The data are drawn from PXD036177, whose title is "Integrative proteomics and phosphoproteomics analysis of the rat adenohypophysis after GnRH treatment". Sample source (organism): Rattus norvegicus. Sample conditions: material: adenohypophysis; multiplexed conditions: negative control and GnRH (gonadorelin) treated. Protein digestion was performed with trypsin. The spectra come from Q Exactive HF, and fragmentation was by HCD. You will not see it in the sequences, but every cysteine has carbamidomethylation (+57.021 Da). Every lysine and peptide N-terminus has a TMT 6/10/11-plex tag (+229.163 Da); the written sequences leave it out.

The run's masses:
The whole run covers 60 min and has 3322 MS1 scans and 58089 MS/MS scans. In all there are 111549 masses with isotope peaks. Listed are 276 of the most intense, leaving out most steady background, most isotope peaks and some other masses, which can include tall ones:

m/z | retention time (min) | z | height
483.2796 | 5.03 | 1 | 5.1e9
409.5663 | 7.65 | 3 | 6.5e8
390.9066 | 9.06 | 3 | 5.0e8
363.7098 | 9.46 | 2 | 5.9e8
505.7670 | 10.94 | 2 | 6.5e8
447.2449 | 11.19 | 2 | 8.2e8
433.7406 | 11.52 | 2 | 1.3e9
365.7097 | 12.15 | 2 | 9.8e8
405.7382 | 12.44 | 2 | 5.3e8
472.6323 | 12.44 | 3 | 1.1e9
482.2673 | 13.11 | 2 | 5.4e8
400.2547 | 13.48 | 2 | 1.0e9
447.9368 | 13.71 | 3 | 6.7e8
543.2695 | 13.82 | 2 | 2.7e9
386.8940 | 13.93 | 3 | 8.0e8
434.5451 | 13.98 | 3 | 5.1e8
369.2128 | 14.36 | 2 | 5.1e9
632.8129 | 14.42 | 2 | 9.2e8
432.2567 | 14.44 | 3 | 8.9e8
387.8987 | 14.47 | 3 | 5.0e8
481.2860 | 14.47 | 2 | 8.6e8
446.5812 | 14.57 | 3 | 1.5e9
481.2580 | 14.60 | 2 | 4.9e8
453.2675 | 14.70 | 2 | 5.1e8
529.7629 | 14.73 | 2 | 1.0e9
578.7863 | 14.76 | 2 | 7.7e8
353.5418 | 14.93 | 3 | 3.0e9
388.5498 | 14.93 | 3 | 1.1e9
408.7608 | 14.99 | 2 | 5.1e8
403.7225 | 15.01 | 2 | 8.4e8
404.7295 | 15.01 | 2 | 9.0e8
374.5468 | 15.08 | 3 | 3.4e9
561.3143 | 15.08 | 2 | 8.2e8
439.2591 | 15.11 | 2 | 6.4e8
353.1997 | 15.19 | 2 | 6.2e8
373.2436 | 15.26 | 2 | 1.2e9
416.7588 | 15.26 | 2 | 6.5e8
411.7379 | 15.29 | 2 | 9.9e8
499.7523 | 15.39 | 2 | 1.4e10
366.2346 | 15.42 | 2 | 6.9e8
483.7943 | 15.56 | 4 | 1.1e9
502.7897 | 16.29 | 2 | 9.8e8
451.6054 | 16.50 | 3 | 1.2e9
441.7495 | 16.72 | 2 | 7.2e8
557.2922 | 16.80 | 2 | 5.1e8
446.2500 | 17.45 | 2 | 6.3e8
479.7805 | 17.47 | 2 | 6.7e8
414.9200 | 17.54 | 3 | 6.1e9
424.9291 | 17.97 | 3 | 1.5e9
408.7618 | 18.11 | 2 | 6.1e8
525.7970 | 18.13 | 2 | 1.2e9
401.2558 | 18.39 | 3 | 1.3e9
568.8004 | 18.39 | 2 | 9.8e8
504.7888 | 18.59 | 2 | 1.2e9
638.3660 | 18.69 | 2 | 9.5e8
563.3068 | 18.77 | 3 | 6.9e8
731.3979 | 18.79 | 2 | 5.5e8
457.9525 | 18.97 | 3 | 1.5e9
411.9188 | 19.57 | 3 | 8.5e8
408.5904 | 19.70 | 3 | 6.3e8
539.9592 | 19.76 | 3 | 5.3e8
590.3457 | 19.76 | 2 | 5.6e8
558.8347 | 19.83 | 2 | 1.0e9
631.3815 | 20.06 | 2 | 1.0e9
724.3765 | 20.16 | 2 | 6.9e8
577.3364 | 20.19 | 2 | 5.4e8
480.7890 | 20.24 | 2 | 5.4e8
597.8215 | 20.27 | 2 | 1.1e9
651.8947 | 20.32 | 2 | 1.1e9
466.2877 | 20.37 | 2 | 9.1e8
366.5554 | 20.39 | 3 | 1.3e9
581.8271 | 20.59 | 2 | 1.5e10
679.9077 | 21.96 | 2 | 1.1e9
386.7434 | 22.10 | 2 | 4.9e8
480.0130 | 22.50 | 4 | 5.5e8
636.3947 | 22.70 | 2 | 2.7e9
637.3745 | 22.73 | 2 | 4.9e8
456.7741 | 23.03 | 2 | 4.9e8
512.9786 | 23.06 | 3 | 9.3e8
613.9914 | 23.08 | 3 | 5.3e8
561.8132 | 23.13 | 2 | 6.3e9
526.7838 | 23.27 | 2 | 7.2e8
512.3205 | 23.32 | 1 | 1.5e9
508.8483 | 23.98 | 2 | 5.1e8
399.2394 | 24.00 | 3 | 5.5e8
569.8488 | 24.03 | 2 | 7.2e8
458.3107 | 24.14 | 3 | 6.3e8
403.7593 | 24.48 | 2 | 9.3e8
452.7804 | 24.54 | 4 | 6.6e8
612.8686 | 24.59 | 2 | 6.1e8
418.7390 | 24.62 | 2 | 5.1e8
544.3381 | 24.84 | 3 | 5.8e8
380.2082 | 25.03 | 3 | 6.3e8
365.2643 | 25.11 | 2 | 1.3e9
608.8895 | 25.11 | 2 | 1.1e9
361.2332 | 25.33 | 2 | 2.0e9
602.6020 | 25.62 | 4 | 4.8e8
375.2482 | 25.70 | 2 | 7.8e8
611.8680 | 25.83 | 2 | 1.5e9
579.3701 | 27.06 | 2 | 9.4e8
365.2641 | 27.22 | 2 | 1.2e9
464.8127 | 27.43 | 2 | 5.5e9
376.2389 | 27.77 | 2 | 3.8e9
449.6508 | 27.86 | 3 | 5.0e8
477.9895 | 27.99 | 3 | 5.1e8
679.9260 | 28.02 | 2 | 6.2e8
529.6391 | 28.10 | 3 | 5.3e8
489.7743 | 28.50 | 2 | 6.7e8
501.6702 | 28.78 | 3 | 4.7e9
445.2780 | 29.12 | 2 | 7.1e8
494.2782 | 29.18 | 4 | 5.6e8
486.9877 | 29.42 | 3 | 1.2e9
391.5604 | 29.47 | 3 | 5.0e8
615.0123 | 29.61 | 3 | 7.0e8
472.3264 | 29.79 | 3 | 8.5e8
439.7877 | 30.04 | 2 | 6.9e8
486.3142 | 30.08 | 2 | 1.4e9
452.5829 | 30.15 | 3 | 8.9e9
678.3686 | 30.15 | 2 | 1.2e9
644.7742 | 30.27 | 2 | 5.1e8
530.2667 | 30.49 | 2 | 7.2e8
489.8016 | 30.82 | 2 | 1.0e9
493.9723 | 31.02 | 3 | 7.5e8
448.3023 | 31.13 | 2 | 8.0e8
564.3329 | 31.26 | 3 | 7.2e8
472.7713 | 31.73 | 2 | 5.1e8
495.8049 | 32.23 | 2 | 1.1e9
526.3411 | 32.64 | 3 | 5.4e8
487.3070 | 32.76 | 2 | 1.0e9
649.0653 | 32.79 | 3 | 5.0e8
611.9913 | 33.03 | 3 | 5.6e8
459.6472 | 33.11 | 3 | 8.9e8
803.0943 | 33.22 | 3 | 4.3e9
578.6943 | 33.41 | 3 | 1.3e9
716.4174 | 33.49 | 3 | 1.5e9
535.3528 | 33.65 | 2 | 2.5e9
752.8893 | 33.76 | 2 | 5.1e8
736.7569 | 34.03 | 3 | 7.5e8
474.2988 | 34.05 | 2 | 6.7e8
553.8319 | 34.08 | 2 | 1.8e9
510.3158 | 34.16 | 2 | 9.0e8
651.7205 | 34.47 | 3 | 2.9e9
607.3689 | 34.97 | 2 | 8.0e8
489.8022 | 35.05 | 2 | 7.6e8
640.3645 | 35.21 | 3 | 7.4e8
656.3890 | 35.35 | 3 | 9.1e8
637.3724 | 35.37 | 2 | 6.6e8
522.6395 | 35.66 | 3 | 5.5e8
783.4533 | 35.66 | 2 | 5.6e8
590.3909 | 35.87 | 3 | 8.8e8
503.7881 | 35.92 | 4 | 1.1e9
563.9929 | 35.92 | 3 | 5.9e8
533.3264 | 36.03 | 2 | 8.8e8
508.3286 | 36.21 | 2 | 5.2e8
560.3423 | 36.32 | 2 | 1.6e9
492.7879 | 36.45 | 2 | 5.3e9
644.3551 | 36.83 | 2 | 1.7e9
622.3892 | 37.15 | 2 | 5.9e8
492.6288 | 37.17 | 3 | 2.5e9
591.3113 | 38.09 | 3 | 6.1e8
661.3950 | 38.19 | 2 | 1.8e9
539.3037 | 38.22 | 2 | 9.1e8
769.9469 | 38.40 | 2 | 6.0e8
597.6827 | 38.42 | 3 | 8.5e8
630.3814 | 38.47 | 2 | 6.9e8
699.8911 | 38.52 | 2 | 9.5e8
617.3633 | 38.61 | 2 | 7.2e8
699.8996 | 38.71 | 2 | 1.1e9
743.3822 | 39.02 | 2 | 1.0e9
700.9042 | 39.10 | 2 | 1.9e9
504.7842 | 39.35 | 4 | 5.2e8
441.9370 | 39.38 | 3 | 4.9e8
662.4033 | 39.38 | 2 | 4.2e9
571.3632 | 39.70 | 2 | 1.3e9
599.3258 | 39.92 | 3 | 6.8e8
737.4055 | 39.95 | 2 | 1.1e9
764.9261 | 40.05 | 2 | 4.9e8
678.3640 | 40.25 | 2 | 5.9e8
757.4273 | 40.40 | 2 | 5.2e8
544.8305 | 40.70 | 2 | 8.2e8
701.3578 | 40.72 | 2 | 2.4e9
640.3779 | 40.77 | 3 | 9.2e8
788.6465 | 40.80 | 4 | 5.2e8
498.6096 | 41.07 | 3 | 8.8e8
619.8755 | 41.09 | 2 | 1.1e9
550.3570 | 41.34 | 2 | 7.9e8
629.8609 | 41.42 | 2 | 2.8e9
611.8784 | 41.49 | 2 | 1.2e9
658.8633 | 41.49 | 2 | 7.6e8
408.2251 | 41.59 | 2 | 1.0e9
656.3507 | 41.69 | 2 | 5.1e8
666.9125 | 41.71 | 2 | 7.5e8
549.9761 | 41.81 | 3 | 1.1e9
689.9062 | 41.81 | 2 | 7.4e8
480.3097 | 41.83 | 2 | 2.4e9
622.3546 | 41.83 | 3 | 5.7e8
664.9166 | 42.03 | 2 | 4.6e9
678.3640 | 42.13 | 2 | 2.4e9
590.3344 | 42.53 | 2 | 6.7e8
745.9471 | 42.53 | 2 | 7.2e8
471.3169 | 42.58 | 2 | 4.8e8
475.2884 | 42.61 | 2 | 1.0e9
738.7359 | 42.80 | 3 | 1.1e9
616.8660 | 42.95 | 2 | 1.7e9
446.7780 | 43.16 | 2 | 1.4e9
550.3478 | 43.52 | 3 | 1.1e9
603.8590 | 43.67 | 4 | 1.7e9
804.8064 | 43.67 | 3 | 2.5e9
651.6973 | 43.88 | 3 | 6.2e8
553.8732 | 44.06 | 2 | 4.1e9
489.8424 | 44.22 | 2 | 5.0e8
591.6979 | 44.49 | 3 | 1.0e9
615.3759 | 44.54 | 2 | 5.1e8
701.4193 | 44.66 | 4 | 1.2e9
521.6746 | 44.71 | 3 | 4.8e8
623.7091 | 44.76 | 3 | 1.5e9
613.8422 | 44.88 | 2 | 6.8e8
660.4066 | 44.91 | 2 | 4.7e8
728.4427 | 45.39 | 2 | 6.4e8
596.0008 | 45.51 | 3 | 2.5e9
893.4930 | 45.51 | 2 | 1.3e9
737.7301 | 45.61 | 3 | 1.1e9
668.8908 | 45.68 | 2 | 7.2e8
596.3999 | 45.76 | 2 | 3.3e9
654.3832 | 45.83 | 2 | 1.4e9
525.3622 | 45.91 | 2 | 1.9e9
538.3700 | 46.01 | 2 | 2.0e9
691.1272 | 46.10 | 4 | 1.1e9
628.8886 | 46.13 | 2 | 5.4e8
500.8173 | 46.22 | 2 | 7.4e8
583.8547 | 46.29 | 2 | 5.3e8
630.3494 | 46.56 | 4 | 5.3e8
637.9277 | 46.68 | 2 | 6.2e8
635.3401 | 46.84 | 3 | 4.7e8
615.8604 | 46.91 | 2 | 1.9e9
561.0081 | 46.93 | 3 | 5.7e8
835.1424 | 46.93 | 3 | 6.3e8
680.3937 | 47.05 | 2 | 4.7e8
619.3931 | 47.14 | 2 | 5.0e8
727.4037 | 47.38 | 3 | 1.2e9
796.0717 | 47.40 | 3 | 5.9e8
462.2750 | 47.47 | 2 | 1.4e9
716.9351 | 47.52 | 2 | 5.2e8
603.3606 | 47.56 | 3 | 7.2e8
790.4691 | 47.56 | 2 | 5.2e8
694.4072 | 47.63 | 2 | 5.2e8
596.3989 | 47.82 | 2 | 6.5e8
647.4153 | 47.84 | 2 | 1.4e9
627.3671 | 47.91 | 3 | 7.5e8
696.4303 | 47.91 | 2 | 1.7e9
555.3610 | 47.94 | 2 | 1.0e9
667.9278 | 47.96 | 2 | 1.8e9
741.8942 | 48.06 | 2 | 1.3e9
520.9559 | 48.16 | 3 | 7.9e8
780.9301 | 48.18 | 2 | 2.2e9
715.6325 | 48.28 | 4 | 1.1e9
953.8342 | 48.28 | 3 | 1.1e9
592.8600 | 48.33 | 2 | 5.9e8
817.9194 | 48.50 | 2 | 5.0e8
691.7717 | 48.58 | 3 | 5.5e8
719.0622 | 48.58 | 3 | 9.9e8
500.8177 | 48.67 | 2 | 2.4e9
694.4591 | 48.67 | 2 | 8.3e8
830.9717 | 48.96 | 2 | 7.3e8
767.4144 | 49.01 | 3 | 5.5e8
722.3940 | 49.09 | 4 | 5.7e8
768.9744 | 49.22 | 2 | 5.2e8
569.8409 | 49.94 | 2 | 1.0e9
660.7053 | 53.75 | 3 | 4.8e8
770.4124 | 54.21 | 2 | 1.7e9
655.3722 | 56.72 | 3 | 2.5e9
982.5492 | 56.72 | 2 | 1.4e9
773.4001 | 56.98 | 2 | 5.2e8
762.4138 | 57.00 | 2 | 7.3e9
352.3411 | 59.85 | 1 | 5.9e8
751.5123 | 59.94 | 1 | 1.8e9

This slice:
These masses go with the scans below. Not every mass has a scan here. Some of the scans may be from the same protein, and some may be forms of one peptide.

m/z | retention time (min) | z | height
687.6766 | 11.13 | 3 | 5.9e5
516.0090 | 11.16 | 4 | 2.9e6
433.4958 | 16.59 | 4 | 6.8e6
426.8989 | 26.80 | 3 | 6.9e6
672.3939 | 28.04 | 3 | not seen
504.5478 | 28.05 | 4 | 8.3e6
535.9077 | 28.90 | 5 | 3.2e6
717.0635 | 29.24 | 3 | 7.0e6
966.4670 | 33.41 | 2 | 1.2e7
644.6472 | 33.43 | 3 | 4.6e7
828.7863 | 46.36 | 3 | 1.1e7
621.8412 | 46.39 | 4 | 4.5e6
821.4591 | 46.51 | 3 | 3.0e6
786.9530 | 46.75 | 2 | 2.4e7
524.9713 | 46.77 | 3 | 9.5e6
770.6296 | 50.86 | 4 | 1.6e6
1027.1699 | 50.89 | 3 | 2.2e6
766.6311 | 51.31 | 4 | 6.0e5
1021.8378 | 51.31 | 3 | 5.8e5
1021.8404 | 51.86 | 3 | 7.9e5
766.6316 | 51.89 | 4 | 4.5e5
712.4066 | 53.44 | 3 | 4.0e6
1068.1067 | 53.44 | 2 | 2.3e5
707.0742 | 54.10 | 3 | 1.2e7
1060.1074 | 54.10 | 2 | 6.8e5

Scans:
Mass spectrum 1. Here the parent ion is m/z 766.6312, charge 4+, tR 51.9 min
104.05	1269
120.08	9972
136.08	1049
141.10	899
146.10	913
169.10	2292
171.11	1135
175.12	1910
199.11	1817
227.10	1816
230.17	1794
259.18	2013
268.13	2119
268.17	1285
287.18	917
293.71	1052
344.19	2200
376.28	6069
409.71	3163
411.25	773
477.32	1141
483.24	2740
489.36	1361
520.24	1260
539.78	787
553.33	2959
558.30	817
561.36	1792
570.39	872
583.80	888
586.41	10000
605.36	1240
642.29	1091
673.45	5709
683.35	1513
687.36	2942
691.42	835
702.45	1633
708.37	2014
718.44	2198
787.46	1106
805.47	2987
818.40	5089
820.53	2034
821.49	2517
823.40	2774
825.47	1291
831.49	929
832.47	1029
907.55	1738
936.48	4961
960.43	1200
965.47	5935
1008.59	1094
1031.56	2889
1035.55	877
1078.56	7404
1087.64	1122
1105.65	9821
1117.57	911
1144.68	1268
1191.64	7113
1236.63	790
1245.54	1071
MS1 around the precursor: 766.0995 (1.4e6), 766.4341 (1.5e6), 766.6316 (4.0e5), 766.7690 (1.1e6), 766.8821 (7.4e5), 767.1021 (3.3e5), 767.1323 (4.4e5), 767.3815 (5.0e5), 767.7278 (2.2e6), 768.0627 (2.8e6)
Assignment: LN[Deamidated]FLSPELPAVAEFSTNETMGHSADR
Chance of being right: 60%
Protein: Trifunctional enzyme subunit beta, mitochondrial (Hadhb, Q60587), if the peptide is right
Annotated peaks:
104.05  Imm-M
120.08  Imm-F
175.12  y1
230.17  whole tag
605.36  b3
642.29  y6
718.44  b4
787.46  b5-H2O
805.47  b5
960.43  y18^2+
1031.56  b7

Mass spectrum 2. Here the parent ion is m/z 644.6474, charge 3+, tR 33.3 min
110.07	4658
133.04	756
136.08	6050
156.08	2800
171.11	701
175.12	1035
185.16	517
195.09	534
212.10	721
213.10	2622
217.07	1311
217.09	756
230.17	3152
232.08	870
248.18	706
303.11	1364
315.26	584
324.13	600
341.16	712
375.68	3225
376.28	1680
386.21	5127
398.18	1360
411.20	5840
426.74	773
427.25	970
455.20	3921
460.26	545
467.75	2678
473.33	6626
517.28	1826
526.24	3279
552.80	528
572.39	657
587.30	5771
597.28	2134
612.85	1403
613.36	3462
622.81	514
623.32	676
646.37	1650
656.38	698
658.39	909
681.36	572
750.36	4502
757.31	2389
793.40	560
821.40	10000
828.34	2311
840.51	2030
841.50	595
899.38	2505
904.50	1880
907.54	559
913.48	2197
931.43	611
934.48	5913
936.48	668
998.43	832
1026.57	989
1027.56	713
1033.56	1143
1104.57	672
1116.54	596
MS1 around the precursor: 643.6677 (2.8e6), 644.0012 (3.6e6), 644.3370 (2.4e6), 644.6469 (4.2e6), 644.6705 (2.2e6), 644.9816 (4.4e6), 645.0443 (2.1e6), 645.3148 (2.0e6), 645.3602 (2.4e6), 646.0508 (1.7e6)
Assignment: DGGQYALVAACAAGGQGH
Chance of being right: 99%
Protein: Trifunctional enzyme subunit beta, mitochondrial (Hadhb, Q60587)
Annotated peaks:
110.07  Imm-H
133.04  Imm-C(cam)
136.08  Imm-Y
156.08  y1
171.11  int VA
195.09  y2-H2O
213.10  y2
230.17  whole tag
232.08  int AC
303.11  int AAC
324.13  y3-NH3
341.16  y3
398.18  y4
455.20  y5
526.24  y6
587.30  b4
597.28  y7
750.36  b5
757.31  y8
793.40  a6
821.40  b6
828.34  y9
899.38  y10
934.48  b7
1033.56  b8

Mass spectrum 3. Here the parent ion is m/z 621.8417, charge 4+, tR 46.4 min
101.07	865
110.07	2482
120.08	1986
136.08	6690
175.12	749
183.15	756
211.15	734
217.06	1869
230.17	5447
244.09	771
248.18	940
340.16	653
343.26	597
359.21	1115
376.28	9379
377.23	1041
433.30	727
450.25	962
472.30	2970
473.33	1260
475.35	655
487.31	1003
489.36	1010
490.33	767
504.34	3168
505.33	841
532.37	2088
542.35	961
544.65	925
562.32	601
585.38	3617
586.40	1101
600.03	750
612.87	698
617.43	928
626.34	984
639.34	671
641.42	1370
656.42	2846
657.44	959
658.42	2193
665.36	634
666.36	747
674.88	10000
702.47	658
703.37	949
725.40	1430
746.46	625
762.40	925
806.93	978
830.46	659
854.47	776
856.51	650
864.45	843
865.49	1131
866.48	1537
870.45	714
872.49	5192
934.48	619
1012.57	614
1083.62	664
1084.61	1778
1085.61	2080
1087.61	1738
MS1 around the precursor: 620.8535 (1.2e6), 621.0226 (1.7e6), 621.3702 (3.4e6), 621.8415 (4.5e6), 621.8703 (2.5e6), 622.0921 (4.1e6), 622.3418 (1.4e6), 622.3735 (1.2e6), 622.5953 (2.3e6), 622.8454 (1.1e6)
Assignment: EIIATDYTPQNLQELQK plus a sodium ion in place of a proton (+21.982 Da), site not determined
Chance of being right: 90%
Protein: Similar to indolethylamine N-methyltransferase, isoform CRA_a (Inmt, A6K0X3)
Annotated peaks:
101.07  Imm-Q
136.08  Imm-Y
230.17  whole tag
359.21  b1
376.28  y1
472.30  b2
487.31  y2-NH3
504.34  y2
562.32  y7^2+
585.38  b3
617.43  y3
626.34  y8^2+
656.42  b4
666.36  y9-NH3^2+
674.88  y9^2+
725.40  y10^2+
806.93  y11^2+
854.47  b6-H2O
864.45  y12^2+
872.49  b6

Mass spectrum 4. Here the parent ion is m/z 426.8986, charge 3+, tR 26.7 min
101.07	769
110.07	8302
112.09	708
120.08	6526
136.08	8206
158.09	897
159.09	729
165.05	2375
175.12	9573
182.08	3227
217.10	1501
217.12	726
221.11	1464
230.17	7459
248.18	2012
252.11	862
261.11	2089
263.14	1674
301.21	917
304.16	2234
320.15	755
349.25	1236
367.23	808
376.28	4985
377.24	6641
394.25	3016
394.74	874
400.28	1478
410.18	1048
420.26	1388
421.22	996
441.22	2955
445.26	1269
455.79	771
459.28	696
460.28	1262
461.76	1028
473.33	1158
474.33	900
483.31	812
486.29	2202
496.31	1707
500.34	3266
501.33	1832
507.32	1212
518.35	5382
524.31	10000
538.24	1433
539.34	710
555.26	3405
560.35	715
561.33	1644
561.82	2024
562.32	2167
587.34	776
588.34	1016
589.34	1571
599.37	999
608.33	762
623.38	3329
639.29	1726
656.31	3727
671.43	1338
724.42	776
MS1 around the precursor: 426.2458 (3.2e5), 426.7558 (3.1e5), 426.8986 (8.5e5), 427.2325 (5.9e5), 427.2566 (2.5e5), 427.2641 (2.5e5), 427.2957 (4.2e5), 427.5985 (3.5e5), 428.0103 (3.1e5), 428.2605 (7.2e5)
Assignment: FFVTNHER
Chance of being right: 99%
Protein: Mannose-binding protein A (Mbl1, P19999)
Annotated peaks:
110.07  Imm-H
112.09  Imm-R-NH3
120.08  Imm-F
158.09  y1-NH3
175.12  y1
221.11  y3^2+
230.17  whole tag
252.11  int NH
304.16  y2
320.15  y5-NH3^2+
349.25  a1
377.24  b1
441.22  y3
496.31  a2
524.31  b2
538.24  y4-NH3
555.26  y4
623.38  b3
639.29  y5-NH3
656.31  y5
724.42  b4

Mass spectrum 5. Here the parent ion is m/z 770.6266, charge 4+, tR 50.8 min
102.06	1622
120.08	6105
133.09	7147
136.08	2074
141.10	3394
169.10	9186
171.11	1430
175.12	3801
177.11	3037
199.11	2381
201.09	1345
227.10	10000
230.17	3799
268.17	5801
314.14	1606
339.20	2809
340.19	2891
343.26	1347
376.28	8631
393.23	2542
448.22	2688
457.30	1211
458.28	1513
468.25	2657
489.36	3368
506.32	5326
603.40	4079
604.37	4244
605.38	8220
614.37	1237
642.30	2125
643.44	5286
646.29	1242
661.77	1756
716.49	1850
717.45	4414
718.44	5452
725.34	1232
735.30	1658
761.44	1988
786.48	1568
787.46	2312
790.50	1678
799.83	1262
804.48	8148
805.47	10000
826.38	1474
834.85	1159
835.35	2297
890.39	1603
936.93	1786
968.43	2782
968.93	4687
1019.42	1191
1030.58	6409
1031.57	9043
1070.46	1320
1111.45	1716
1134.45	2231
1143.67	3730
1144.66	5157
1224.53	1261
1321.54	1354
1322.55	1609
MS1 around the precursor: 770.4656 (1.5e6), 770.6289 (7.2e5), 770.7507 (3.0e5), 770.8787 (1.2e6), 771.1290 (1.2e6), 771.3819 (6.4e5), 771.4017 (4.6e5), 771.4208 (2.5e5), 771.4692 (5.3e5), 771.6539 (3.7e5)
Assignment: LNFLSPELPAVAEFSTN[Deamidated]ETM[Oxidation]GHSADR
Chance of being right: 98%
Protein: Trifunctional enzyme subunit beta, mitochondrial (Hadhb, Q60587)
Annotated peaks:
102.06  Imm-E
120.08  Imm-F
175.12  y1
230.17  whole tag
268.17  int PAV
314.14  int SPE
339.20  int PAVA
340.19  int PEL
343.26  b1
448.22  y4
457.30  b2
468.25  int PAVAE
604.37  b3
642.30  y6
646.29  y18^3+
661.77  y12^2+
717.45  b4
725.34  y7-CH4SO
735.30  y13^2+
786.48  b5-H2O
787.46  b5-NH3
799.83  y14^2+
804.48  b5
835.35  y15^2+
890.39  y8
936.93  y18-CH4SO^2+
968.93  y18^2+
1019.42  y9
1030.58  b7
1070.46  y10-CH4SO
1134.45  y10
1143.67  b8
1322.55  y12

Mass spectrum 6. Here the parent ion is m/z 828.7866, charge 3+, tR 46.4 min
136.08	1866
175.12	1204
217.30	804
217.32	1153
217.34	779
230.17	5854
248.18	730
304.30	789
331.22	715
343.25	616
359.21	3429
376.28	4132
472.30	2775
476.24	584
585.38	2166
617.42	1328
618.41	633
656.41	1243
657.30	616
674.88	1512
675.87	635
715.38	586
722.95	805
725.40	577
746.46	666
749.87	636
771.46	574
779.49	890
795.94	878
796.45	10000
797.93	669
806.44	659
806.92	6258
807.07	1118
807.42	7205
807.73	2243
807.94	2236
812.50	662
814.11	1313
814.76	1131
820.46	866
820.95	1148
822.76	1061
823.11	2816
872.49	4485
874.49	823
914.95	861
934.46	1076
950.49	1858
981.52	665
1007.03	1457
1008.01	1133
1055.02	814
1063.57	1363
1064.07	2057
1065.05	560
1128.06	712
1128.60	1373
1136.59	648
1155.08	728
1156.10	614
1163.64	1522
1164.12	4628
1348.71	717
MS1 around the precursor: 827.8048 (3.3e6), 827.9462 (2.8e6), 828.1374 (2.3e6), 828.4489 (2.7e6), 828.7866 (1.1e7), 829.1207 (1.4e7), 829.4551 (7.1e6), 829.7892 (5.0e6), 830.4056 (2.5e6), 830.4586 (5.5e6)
The same neutral mass as scan 3, at another charge and at about the same time. Recurring here: scan 3's b3, b4, b6, y1, y3, y9^2+, y10^2+ and y11^2+.
Assignment: EIIATDYTPQNLQELQK with a sodium ion in place of a proton (+21.982 Da); the site is not settled
Chance of being right: 90%
Protein: Similar to indolethylamine N-methyltransferase, isoform CRA_a (Inmt, A6K0X3)
Annotated peaks:
136.08  Imm-Y
230.17  whole tag
331.22  a1
359.21  b1
376.28  y1
472.30  b2
585.38  b3
617.42  y3
656.41  b4
674.88  y9^2+
725.40  y10^2+
797.93  y11-H2O^2+
806.92  y11^2+
807.42  y11^2+ 13C
823.11  parent-NH3^3+
872.49  b6
914.95  y13^2+
950.49  y14^2+
1007.03  y15^2+
1063.57  y16^2+
1064.07  y16^2+ 13C
1136.59  b8

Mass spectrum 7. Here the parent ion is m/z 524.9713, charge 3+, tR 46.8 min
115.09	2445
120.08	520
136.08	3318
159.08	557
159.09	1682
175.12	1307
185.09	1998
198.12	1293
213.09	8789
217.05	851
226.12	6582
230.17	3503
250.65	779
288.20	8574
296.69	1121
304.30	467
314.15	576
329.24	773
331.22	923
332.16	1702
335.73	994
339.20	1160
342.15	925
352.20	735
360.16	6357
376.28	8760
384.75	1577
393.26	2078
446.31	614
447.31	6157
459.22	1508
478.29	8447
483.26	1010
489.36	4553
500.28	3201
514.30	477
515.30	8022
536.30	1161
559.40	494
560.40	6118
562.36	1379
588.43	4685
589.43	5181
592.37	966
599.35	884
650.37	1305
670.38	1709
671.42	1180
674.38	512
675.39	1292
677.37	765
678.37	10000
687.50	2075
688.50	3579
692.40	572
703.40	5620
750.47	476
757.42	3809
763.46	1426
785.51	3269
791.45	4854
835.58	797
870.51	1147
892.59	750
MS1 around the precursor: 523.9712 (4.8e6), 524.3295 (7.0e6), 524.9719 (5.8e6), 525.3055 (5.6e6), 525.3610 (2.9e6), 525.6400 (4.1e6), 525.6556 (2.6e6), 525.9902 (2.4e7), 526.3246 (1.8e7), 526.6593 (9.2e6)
Assignment: TFPQLSAVPDIR
Chance of being right: 99%
Protein: D-glutamate cyclase, mitochondrial (Dglucy, D4A9W3)
Annotated peaks:
120.08  Imm-F
175.12  y1
230.17  whole tag
250.65  y4^2+
288.20  y2
331.22  b1
339.20  int PQL
478.29  b2
483.26  y4-NH3
500.28  y4
599.35  y5
670.38  y6
703.40  b4
757.42  y7
870.51  y8

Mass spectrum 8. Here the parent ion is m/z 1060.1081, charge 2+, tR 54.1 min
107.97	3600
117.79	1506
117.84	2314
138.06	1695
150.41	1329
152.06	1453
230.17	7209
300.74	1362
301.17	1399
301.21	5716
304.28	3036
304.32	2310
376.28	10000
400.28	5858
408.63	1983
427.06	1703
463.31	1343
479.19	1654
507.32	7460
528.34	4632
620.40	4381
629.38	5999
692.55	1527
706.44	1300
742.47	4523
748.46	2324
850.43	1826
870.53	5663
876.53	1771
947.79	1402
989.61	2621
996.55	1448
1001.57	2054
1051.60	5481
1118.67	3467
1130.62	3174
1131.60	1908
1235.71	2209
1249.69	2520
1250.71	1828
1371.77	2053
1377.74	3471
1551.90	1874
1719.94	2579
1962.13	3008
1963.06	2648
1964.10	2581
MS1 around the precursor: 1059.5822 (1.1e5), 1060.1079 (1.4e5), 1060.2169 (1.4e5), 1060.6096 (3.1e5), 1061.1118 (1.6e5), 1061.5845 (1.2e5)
Assignment: AVQTLQMELQQIMK
Chance of being right: 99%
Protein: Glutamine--fructose-6-phosphate aminotransferase [isomerizing] 1 (Gfpt1, P82808)
Annotated peaks:
230.17  whole tag
301.21  b1
376.28  y1
400.28  b2
507.32  y2
528.34  b3
620.40  y3
629.38  b4
742.47  b5
748.46  y4
870.53  b6
876.53  y5
989.61  y6
1001.57  b7
1051.60  parent-NH3^2+
1118.67  y7
1130.62  b8
1249.69  y8
1371.77  b10
1377.74  y9
1719.94  y12

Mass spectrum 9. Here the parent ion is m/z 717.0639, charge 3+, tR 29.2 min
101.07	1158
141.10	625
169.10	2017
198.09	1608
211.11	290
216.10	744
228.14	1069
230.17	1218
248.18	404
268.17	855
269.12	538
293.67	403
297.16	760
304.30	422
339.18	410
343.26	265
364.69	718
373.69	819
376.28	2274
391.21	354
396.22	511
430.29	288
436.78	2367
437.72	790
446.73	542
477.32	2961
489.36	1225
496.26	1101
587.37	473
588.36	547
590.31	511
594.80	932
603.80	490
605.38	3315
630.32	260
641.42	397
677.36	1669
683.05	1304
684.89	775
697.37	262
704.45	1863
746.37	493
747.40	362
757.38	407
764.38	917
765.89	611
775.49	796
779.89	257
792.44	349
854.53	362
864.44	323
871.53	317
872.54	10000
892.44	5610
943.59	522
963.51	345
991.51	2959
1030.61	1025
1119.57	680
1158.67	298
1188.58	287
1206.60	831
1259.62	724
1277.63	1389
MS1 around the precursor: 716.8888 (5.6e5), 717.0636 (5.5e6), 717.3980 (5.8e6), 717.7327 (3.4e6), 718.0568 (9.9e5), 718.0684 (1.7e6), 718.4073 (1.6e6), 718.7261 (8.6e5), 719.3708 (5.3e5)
Assignment: LSCSSQVQSAPAVQTK
Chance of being right: 99%
Protein: Trifunctional enzyme subunit beta, mitochondrial (Hadhb, Q60587)
Annotated peaks:
101.07  Imm-Q
141.10  int AP-CO
169.10  int AP
198.09  int SQ-H2O
216.10  int SQ
228.14  int QV
230.17  whole tag
268.17  int PAV
343.26  b1
376.28  y1
396.22  int PAVQ
430.29  b2
436.78  y6^2+
477.32  y2
587.37  y3-H2O
588.36  y3-NH3
590.31  b3
605.38  y3
677.36  b4
684.89  y11-NH3^2+
704.45  y4
746.37  b5-H2O
764.38  b5
775.49  y5
854.53  y6-H2O
864.44  a6
872.54  y6
892.44  b6
943.59  y7
963.51  a7
991.51  b7
1030.61  y8
1119.57  b8
1158.67  y9
1188.58  b9-H2O
1206.60  b9
1259.62  b10-H2O
1277.63  b10

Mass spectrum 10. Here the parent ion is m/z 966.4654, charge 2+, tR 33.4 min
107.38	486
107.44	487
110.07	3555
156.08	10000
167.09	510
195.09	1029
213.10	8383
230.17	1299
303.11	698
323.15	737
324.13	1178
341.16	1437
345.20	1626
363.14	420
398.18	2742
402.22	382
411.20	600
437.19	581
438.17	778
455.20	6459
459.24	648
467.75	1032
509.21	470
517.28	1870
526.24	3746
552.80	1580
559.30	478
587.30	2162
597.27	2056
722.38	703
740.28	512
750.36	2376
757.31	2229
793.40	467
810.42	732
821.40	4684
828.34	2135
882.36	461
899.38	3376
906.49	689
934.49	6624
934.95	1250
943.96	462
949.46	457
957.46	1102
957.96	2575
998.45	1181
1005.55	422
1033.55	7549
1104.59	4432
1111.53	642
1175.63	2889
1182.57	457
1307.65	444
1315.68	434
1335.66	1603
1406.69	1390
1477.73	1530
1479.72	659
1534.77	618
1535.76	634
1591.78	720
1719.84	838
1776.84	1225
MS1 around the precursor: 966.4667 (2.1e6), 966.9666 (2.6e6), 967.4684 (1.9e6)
The same neutral mass as scan 2, at another charge and at about the same time. The peaks in common include that scan's y3, y4, y5, y6, y7, y8, y9 and y10.
Assignment: DGGQYALVAACAAGGQGH
Chance of being right: 99%
Protein: Trifunctional enzyme subunit beta, mitochondrial (Hadhb, Q60587)
Annotated peaks:
110.07  Imm-H
156.08  y1
195.09  y2-H2O
213.10  y2
230.17  whole tag
303.11  int AAC
323.15  y3-H2O
324.13  y3-NH3
341.16  y3
345.20  b1
398.18  y4
402.22  b2
438.17  y5-NH3
455.20  y5
459.24  b3
509.21  y6-NH3
526.24  y6
559.30  a4
587.30  b4
597.27  y7
740.28  y8-NH3
750.36  b5
757.31  y8
793.40  a6
821.40  b6
828.34  y9
882.36  y10-NH3
899.38  y10
906.49  a7
934.49  b7
957.46  parent-H2O^2+
957.96  parent-NH3^2+
998.45  y11
1005.55  a8
1033.55  b8
1104.59  b9
1111.53  y12
1175.63  b10
1182.57  y13
1335.66  b11
1406.69  b12
1477.73  b13
1591.78  b15
1719.84  b16
1776.84  b17

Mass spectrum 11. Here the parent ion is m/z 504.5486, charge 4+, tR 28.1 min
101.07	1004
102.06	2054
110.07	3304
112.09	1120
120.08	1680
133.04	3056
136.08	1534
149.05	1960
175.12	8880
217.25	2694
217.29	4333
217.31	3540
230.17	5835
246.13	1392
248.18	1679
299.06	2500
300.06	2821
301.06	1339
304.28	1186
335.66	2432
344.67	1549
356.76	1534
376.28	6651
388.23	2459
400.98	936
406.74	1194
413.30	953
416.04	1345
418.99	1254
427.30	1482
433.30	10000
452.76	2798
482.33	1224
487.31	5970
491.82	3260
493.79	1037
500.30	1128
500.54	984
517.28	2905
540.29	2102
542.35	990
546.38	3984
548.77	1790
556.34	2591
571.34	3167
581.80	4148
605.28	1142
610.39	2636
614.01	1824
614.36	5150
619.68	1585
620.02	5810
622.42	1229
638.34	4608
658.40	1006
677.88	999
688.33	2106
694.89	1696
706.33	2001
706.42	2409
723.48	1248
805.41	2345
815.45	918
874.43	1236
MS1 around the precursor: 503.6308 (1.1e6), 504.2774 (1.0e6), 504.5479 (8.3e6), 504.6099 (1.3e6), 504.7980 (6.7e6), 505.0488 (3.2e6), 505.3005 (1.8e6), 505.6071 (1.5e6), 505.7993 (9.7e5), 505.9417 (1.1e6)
Assignment: RLQLLEEENKER
Chance of being right: 99%
Protein: Mitochondrial fission factor (Mff, A0A0G2K8F3)
Annotated peaks:
101.07  Imm-Q
102.06  Imm-E
112.09  Imm-R-NH3
175.12  y1
230.17  whole tag
388.23  y4^2+
427.30  b5^2+
452.76  y5^2+
482.33  b2-NH3
491.82  b6^2+
500.30  parent-NH3^4+
517.28  y6^2+
556.34  b7^2+
571.34  b10^3+
581.80  y7^2+
610.39  b3-NH3
614.36  b11^3+
638.34  y8^2+
677.88  b9^2+
694.89  y9^2+
723.48  b4-NH3
815.45  y11^2+

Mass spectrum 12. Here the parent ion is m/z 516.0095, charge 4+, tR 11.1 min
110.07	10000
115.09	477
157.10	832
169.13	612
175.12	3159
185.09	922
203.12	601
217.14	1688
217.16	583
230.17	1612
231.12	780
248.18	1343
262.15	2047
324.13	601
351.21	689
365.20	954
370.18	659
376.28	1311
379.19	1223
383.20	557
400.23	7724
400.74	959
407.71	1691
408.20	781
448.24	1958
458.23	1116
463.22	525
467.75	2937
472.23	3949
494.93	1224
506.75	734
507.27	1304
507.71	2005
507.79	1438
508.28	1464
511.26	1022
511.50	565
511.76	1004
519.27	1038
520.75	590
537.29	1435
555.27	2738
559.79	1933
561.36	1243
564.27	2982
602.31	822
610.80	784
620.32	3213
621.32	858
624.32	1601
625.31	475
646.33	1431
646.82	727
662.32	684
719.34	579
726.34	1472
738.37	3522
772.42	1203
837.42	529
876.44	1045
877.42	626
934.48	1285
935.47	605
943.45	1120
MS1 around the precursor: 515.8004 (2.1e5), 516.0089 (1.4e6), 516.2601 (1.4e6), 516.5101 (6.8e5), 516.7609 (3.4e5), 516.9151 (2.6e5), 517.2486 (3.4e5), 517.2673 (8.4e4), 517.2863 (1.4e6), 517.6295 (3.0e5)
Assignment: W[Dioxidation]ATHGEPSPVNSHPQR
Chance of being right: 90%
Protein: Glutamine--fructose-6-phosphate aminotransferase [isomerizing] 1 (Gfpt1, P82808)
Annotated peaks:
110.07  Imm-H
157.10  int PS-CO
175.12  y1
185.09  int PS
230.17  whole tag
324.13  int HGE
379.19  b4^2+
383.20  y3-NH3
400.23  y3
407.71  b5^2+
448.24  b1
463.22  b6-H2O^2+
467.75  y8^2+
472.23  b6^2+
511.26  y9^2+
511.50  parent-H2O^4+
511.76  parent-NH3^4+
519.27  b2
520.75  b7^2+
537.29  y4
555.27  b8-H2O^2+
559.79  y10^2+
564.27  b8^2+
620.32  b3
624.32  y5
738.37  y6
837.42  y7
934.48  y8
943.45  b6

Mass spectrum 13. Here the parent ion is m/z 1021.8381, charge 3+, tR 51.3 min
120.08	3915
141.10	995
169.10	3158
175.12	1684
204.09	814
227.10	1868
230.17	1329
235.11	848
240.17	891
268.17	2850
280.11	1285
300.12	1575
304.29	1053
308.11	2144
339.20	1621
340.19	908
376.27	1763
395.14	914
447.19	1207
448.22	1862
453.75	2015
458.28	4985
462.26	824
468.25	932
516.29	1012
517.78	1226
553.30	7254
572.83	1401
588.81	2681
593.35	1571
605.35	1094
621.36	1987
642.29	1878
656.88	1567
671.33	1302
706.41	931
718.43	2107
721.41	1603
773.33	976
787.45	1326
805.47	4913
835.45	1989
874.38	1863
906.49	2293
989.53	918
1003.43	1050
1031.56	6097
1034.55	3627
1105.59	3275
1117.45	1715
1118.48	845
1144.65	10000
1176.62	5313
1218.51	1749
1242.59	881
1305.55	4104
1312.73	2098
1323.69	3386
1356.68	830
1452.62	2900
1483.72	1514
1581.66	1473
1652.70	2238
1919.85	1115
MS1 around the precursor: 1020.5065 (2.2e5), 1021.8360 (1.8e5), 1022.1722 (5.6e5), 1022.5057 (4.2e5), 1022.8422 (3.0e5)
Compared with scan 5, this peptide measures about 15.98 Da lighter. Shared peaks include that scan's y1, y4 and y6. Shifted by that mass: scan 5's y9 to 1003.43.
Assignment: LN[Deamidated]FLSPELPAVAEFSTNETMGHSADR
Chance of being right: 98%
Protein: Trifunctional enzyme subunit beta, mitochondrial (Hadhb, Q60587)
Annotated peaks:
120.08  Imm-F
141.10  int PA-CO
169.10  int PA
175.12  y1
227.10  int PE
230.17  whole tag
235.11  int FS
268.17  int PAV
339.20  int PAVA
340.19  int PEL
448.22  y4
458.28  b2
468.25  int PAVAE
605.35  b3
642.29  y6
718.43  b4
773.33  y7
787.45  b5-H2O
805.47  b5
874.38  y8
1003.43  y9
1031.56  b7
1144.65  b8
1218.51  y11
1305.55  y12
1312.73  b10
1452.62  y13
1581.66  y14
1652.70  y15
1919.85  y18

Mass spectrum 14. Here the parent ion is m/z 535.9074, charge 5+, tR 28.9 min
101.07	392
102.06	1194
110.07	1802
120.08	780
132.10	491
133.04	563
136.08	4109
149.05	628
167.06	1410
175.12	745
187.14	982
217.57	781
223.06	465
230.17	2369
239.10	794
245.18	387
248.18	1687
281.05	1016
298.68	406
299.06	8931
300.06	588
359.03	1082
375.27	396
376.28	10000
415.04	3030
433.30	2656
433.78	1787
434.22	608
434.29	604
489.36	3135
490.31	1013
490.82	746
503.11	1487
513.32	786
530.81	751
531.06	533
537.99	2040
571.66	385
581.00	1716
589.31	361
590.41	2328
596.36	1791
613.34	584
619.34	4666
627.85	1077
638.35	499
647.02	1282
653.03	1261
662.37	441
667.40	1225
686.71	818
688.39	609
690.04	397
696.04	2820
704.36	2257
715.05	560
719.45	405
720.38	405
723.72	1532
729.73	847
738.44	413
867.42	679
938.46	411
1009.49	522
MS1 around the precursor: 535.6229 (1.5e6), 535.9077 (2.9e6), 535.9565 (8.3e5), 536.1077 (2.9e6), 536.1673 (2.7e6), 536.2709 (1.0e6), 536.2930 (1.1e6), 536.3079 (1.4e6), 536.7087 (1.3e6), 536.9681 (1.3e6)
Assignment: QGRPVVICDKEDTETIK
Chance of being right: 99%
Protein: Glutamine--fructose-6-phosphate aminotransferase [isomerizing] 1 (Gfpt1, P82808)
Annotated peaks:
101.07  Imm-Q
102.06  Imm-E
133.04  Imm-C(cam)
230.17  whole tag
245.18  y2^2+
376.28  y1
433.78  b6^2+
489.36  y2
490.31  b7^2+
537.99  b10^3+
581.00  b11^3+
590.41  y3
619.34  b12^3+
627.85  b9^2+
653.03  b13^3+
696.04  b14^3+
719.45  y4
729.73  b15^3+
Probably mixed in: VCSQYAAYGK [z=3] - y2 433.30, y3 596.36, y4 667.40, b4 704.36, y5 738.44, b5 867.42, b6 938.46, b7 1009.49

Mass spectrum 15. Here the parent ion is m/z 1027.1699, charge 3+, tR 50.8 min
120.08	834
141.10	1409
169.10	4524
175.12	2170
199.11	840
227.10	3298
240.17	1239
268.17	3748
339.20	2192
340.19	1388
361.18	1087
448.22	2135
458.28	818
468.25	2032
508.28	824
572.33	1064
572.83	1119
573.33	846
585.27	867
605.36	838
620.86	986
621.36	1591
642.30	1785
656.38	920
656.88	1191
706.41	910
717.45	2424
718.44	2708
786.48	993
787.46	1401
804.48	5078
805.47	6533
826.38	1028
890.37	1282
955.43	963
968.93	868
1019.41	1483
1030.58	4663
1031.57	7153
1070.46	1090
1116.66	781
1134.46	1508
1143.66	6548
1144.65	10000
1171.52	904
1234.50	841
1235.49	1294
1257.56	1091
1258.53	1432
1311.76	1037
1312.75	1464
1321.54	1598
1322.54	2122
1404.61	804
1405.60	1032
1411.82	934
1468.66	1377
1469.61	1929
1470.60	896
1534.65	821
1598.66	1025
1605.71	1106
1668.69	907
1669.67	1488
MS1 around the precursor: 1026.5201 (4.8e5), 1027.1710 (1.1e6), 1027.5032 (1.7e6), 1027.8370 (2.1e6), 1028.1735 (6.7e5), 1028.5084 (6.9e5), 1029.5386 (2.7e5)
Same neutral mass as scan 5, in a different charge state and at about the same time. Recurring here: that scan's y1, y4, y6, y8, y9, y10, y12 and y18^2+.
Assignment: LNFLSPELPAVAEFSTN[Deamidated]ETM[Oxidation]GHSADR
Chance of being right: 98%
Protein: Trifunctional enzyme subunit beta, mitochondrial (Hadhb, Q60587)
Annotated peaks:
120.08  Imm-F
175.12  y1
268.17  int PAV
339.20  int PAVA
340.19  int PEL
361.18  y3
448.22  y4
468.25  int PAVAE
508.28  int PELPA
585.27  y5
642.30  y6
717.45  b4
786.48  b5-H2O
787.46  b5-NH3
804.48  b5
826.38  y8-CH4SO
890.37  y8
955.43  y9-CH4SO
968.93  y18^2+
1019.41  y9
1030.58  b7
1070.46  y10-CH4SO
1134.46  y10
1143.66  b8
1235.49  y11
1258.53  y12-CH4SO
1311.76  b10
1322.54  y12
1405.60  y13-CH4SO
1469.61  y13
1534.65  y14-CH4SO
1598.66  y14
1669.67  y15

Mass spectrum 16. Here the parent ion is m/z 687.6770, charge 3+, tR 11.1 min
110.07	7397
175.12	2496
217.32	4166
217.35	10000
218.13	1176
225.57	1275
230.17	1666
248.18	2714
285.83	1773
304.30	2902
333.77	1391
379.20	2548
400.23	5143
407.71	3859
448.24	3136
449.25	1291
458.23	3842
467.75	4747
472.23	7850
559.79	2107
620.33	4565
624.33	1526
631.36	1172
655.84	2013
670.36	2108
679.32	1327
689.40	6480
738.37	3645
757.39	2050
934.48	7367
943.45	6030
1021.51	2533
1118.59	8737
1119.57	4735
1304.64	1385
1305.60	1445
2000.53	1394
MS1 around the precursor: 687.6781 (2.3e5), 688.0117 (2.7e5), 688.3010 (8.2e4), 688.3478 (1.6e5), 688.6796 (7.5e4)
The same neutral mass as scan 12, at another charge and at about the same time. Shared peaks include that scan's b6^2+, y1, y3, y5, y6, y8, y8^2+ and y10^2+.
Assignment: W[Dioxidation]ATHGEPSPVNSHPQR
Chance of being right: 90%
Protein: Glutamine--fructose-6-phosphate aminotransferase [isomerizing] 1 (Gfpt1, P82808)
Annotated peaks:
110.07  Imm-H
175.12  y1
230.17  whole tag
379.20  b4^2+
400.23  y3
407.71  b5^2+
448.24  b1
467.75  y8^2+
472.23  b6^2+
559.79  y10^2+
620.33  b3
624.33  y5
738.37  y6
757.39  b4
934.48  y8
943.45  b6
1021.51  y9
1118.59  y10
1304.64  y12

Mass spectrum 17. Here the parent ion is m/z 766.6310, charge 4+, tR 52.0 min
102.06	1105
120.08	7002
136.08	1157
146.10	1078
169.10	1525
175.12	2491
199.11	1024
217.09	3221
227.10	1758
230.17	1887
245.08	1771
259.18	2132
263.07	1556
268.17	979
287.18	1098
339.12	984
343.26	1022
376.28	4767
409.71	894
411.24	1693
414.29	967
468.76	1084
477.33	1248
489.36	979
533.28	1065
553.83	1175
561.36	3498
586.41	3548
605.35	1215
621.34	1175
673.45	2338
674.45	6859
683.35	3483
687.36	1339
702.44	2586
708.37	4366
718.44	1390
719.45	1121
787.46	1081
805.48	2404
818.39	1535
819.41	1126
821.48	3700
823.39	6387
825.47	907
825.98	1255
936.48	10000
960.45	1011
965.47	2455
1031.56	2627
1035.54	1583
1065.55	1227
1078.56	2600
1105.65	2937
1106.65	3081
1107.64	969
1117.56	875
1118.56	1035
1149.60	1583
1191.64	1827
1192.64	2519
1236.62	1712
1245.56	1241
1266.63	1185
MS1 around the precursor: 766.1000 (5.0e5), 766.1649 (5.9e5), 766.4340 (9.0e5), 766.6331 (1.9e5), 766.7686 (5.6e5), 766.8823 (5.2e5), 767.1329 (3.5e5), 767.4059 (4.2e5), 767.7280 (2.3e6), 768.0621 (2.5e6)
Assignment: LN[Deamidated]FLSPELPAVAEFSTNETMGHSADR
Chance of being right: 50%
Protein: Trifunctional enzyme subunit beta, mitochondrial (Hadhb, Q60587), if the peptide is right
Annotated peaks:
102.06  Imm-E
120.08  Imm-F
175.12  y1
230.17  whole tag
343.26  b1
605.35  b3
718.44  b4
787.46  b5-H2O
805.48  b5
960.45  y18^2+
1031.56  b7

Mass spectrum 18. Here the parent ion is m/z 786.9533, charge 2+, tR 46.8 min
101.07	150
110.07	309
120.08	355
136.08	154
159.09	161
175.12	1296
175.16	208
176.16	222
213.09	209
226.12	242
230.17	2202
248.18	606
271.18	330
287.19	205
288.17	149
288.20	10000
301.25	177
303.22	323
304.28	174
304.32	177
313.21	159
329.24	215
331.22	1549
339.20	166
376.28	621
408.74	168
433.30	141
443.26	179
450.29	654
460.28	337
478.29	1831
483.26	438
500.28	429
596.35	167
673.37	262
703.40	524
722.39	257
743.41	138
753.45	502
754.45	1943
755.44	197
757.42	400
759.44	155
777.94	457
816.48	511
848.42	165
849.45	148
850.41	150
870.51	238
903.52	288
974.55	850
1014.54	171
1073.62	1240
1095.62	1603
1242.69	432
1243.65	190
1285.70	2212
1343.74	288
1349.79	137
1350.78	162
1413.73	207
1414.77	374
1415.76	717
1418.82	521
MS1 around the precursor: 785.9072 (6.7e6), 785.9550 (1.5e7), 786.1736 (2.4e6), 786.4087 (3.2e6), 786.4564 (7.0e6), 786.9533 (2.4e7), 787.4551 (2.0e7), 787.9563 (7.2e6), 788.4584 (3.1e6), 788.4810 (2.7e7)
Same neutral mass as scan 7, in a different charge state and at about the same time. Recurring here: that scan's b1, b2, b4, y1, y2, y4, y7 and y8.
Assignment: TFPQLSAVPDIR
Chance of being right: 99%
Protein: D-glutamate cyclase, mitochondrial (Dglucy, D4A9W3)
Annotated peaks:
101.07  Imm-Q
120.08  Imm-F
175.12  y1
213.09  int PD
226.12  int PQ
230.17  whole tag
271.18  y2-NH3
288.20  y2
303.22  a1
331.22  b1
339.20  int PQL
450.29  a2
460.28  b2-H2O
478.29  b2
483.26  y4-NH3
500.28  y4
703.40  b4
757.42  y7
816.48  b5
870.51  y8
903.52  b6
974.55  b7
1073.62  b8
1095.62  y10
1242.69  y11
1285.70  b10

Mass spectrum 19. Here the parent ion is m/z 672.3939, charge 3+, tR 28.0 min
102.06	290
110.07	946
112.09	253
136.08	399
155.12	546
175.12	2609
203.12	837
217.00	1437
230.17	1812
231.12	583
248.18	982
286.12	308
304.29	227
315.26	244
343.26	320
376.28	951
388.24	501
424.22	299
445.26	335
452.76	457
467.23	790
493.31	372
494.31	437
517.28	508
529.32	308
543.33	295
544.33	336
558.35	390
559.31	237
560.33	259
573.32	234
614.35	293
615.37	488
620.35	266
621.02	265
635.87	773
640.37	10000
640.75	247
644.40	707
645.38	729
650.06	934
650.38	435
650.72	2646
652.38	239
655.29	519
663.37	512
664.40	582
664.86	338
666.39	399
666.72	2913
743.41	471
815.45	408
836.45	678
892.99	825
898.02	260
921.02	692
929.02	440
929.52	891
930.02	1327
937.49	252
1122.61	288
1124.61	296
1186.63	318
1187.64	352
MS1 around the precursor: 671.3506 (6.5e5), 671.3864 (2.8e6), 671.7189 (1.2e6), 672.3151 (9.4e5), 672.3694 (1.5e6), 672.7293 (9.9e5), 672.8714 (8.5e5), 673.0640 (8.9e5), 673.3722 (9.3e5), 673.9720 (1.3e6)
Same neutral mass as scan 11, in a different charge state and at about the same time. Recurring here: that scan's y1, y4^2+, y5^2+, y6^2+ and y11^2+.
Assignment: RLQLLEEENKER
Chance of being right: 90%
Protein: Mitochondrial fission factor (Mff, A0A0G2K8F3)
Annotated peaks:
102.06  Imm-E
112.09  Imm-R-NH3
175.12  y1
230.17  whole tag
388.24  y4^2+
452.76  y5^2+
517.28  y6^2+
644.40  y3-NH3
666.39  parent-H2O^3+
666.72  parent-NH3^3+
815.45  y11^2+
921.02  b11^2+

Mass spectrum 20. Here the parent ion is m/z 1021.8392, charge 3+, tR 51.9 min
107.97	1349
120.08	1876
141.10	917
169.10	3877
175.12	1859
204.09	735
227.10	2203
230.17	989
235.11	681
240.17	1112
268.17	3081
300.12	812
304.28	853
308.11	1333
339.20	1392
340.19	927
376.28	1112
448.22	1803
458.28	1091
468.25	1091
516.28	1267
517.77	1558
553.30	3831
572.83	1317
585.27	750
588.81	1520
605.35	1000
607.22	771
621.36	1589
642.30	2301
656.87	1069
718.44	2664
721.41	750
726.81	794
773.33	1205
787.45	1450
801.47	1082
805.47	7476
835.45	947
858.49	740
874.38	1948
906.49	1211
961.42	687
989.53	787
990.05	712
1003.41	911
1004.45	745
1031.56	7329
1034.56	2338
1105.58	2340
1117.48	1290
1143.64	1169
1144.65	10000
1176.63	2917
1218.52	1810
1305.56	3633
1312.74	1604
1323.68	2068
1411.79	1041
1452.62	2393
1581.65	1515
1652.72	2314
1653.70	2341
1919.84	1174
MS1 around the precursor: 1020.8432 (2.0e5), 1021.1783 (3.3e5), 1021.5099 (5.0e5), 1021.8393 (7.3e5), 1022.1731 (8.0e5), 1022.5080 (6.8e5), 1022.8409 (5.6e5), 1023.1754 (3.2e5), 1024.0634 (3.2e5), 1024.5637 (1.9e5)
Same precursor as scan 13. Shared peaks include scan 13's y7, y8, y11, y12, y13, y14, y15 and y18.
Assignment: LN[Deamidated]FLSPELPAVAEFSTNETMGHSADR
Chance of being right: 98%
Protein: Trifunctional enzyme subunit beta, mitochondrial (Hadhb, Q60587)
Annotated peaks:
120.08  Imm-F
141.10  int PA-CO
169.10  int PA
175.12  y1
227.10  int PE
230.17  whole tag
235.11  int FS
268.17  int PAV
339.20  int PAVA
340.19  int PEL
448.22  y4
458.28  b2
468.25  int PAVAE
585.27  y5
605.35  b3
642.30  y6
718.44  b4
726.81  y13^2+
773.33  y7
787.45  b5-H2O
805.47  b5
874.38  y8
1031.56  b7
1117.48  y10
1144.65  b8
1218.52  y11
1305.56  y12
1312.74  b10
1411.79  b11
1452.62  y13
1581.65  y14
1652.72  y15
1919.84  y18

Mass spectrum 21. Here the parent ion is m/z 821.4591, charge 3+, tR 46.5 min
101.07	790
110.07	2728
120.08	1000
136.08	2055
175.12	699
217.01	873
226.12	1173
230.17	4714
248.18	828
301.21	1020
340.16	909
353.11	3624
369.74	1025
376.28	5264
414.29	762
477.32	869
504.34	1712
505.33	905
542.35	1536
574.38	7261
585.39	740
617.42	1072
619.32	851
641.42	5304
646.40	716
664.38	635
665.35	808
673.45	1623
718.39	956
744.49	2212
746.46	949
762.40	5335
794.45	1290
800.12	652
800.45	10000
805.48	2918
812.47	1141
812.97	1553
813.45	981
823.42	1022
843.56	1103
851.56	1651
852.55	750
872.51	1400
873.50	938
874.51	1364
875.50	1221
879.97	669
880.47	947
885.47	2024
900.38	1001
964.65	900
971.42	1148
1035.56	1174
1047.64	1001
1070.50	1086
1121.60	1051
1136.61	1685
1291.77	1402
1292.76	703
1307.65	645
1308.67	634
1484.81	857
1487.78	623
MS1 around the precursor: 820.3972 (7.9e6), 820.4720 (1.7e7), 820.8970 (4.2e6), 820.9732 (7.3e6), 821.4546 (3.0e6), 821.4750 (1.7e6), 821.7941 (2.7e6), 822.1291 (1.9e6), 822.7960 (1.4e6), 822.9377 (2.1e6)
Compared with scan 3, this peptide measures about 21.98 Da lighter. Recurring here: scan 3's b3, b6, y1, y2 and y3.
Assignment: EIIATDYTPQNLQELQK
Chance of being right: 99%
Protein: Similar to indolethylamine N-methyltransferase, isoform CRA_a (Inmt, A6K0X3)
Annotated peaks:
101.07  Imm-Q
136.08  Imm-Y
230.17  whole tag
376.28  y1
504.34  y2
585.39  b3
617.42  y3
746.46  y4
872.51  b6
874.51  y5
1035.56  b7
1136.61  b8

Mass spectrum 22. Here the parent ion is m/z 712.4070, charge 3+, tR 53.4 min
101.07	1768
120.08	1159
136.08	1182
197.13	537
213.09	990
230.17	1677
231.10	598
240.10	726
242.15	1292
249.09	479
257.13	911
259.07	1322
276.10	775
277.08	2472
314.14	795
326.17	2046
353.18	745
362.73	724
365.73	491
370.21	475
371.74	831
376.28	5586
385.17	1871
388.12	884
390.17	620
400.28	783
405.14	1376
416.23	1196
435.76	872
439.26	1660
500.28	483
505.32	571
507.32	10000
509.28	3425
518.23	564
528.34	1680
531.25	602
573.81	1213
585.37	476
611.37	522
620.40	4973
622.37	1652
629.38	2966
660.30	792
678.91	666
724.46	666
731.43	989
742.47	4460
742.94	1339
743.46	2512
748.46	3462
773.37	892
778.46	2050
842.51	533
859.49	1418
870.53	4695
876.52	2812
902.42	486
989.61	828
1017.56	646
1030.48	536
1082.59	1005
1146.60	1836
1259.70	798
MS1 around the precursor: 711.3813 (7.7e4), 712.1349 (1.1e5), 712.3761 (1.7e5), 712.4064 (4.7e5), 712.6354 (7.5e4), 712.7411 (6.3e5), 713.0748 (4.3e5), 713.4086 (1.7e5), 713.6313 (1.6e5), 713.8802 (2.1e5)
Relative to scan 8, the neutral mass is about 16.00 Da heavier. The peaks in common include that scan's b5, b6, y1, y2, y3, y4, y5 and y6. Moved by the same mass: that scan's b7 to 1017.56, b8 to 1146.60.
Assignment: AVQTLQM[Oxidation]ELQQIMK
Chance of being right: 99%
Protein: Glutamine--fructose-6-phosphate aminotransferase [isomerizing] 1 (Gfpt1, P82808)
Annotated peaks:
101.07  Imm-Q
230.17  whole tag
242.15  int LQ
249.09  int M[Oxidation]E-CO
257.13  int QQ
259.07  int M[Oxidation]E-H2O
276.10  int QM[Oxidation]
277.08  int M[Oxidation]E
370.21  int LQQ
376.28  y1
390.17  int M[Oxidation]EL
400.28  b2
405.14  int QM[Oxidation]E
507.32  y2
518.23  int LQM[Oxidation]E
528.34  b3
611.37  b4-H2O
620.40  y3
629.38  b4
724.46  b5-H2O
731.43  y4-NH3
742.47  b5
748.46  y4
859.49  y5-NH3
870.53  b6
876.52  y5
989.61  y6
1017.56  b7
1146.60  b8
1259.70  b9
Probably mixed in: LKDLEEGIQALM[Oxidation]QELEDGSPR [z=4] - y4 416.23, y5 531.25, y6 660.30, y9 1030.48

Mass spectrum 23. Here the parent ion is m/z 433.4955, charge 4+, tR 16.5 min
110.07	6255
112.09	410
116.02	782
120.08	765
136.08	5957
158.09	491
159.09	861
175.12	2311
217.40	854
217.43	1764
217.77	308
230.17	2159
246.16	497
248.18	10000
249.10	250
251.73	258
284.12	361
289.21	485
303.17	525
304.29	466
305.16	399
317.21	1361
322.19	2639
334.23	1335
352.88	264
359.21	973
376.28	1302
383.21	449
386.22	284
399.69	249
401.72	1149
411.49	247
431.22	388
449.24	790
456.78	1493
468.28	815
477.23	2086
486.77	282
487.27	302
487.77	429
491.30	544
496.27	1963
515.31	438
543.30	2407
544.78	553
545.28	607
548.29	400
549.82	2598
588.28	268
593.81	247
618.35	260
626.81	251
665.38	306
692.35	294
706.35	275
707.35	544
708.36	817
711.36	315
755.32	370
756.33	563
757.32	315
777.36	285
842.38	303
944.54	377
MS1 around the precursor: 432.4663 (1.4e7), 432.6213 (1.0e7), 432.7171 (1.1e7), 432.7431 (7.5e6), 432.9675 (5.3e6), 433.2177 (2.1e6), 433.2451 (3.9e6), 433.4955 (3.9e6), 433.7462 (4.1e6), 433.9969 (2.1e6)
Assignment: unassigned

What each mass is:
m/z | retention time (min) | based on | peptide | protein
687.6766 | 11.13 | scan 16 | W[Dioxidation]ATHGEPSPVNSHPQR | Gfpt1
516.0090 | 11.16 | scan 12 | W[Dioxidation]ATHGEPSPVNSHPQR | Gfpt1
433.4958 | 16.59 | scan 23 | no label | -
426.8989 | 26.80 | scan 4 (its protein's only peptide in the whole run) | FFVTNHER | Mbl1 (rests on one peptide)
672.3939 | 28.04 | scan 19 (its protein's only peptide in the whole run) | RLQLLEEENKER | Mff (rests on one peptide)
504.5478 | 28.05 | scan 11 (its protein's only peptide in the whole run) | RLQLLEEENKER | Mff (rests on one peptide)
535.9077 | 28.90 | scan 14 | QGRPVVICDKEDTETIK | Gfpt1
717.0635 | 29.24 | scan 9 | LSCSSQVQSAPAVQTK | Hadhb
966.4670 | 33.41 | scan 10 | DGGQYALVAACAAGGQGH | Hadhb
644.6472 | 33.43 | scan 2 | DGGQYALVAACAAGGQGH | Hadhb
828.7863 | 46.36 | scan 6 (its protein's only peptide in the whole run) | EIIATDYTPQNLQELQK and a sodium ion in place of a proton (+21.982 Da), position not fixed by the fragments | Inmt (rests on one peptide)
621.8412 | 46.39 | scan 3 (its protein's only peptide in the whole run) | EIIATDYTPQNLQELQK and a sodium ion in place of a proton (+21.982 Da), position not fixed by the fragments | Inmt (rests on one peptide)
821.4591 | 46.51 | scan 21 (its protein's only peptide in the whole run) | EIIATDYTPQNLQELQK | Inmt (rests on one peptide)
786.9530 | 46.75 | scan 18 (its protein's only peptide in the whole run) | TFPQLSAVPDIR | Dglucy (rests on one peptide)
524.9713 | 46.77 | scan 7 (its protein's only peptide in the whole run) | TFPQLSAVPDIR | Dglucy (rests on one peptide)
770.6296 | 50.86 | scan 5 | LNFLSPELPAVAEFSTN[Deamidated]ETM[Oxidation]GHSADR | Hadhb
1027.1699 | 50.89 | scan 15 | LNFLSPELPAVAEFSTN[Deamidated]ETM[Oxidation]GHSADR | Hadhb
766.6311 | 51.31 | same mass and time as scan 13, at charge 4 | LN[Deamidated]FLSPELPAVAEFSTNETMGHSADR | Hadhb
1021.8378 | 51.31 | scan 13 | LN[Deamidated]FLSPELPAVAEFSTNETMGHSADR | Hadhb
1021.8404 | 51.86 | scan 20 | LN[Deamidated]FLSPELPAVAEFSTNETMGHSADR | Hadhb
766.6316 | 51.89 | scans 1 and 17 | LN[Deamidated]FLSPELPAVAEFSTNETMGHSADR (uncertain) | Hadhb, if the peptide is right
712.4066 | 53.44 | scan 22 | AVQTLQM[Oxidation]ELQQIMK | Gfpt1
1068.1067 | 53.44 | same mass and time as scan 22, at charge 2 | AVQTLQM[Oxidation]ELQQIMK | Gfpt1
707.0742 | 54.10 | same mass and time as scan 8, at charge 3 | AVQTLQMELQQIMK | Gfpt1
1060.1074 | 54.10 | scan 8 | AVQTLQMELQQIMK | Gfpt1

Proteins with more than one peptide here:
- Scans 2, 5, 9, 10, 13, 15 and 20: 3 peptides of Trifunctional enzyme subunit beta, mitochondrial (Hadhb, Q60587). These scans cover residues 27-42, 205-230 and 449-466 of its 475 residues. Scans 1 and 17 may belong here too.
- Scans 8, 12, 14, 16 and 22: 3 peptides of Glutamine--fructose-6-phosphate aminotransferase [isomerizing] 1 (Gfpt1, P82808). These scans cover residues 96-111, 305-318 and 613-629 of its 681 residues.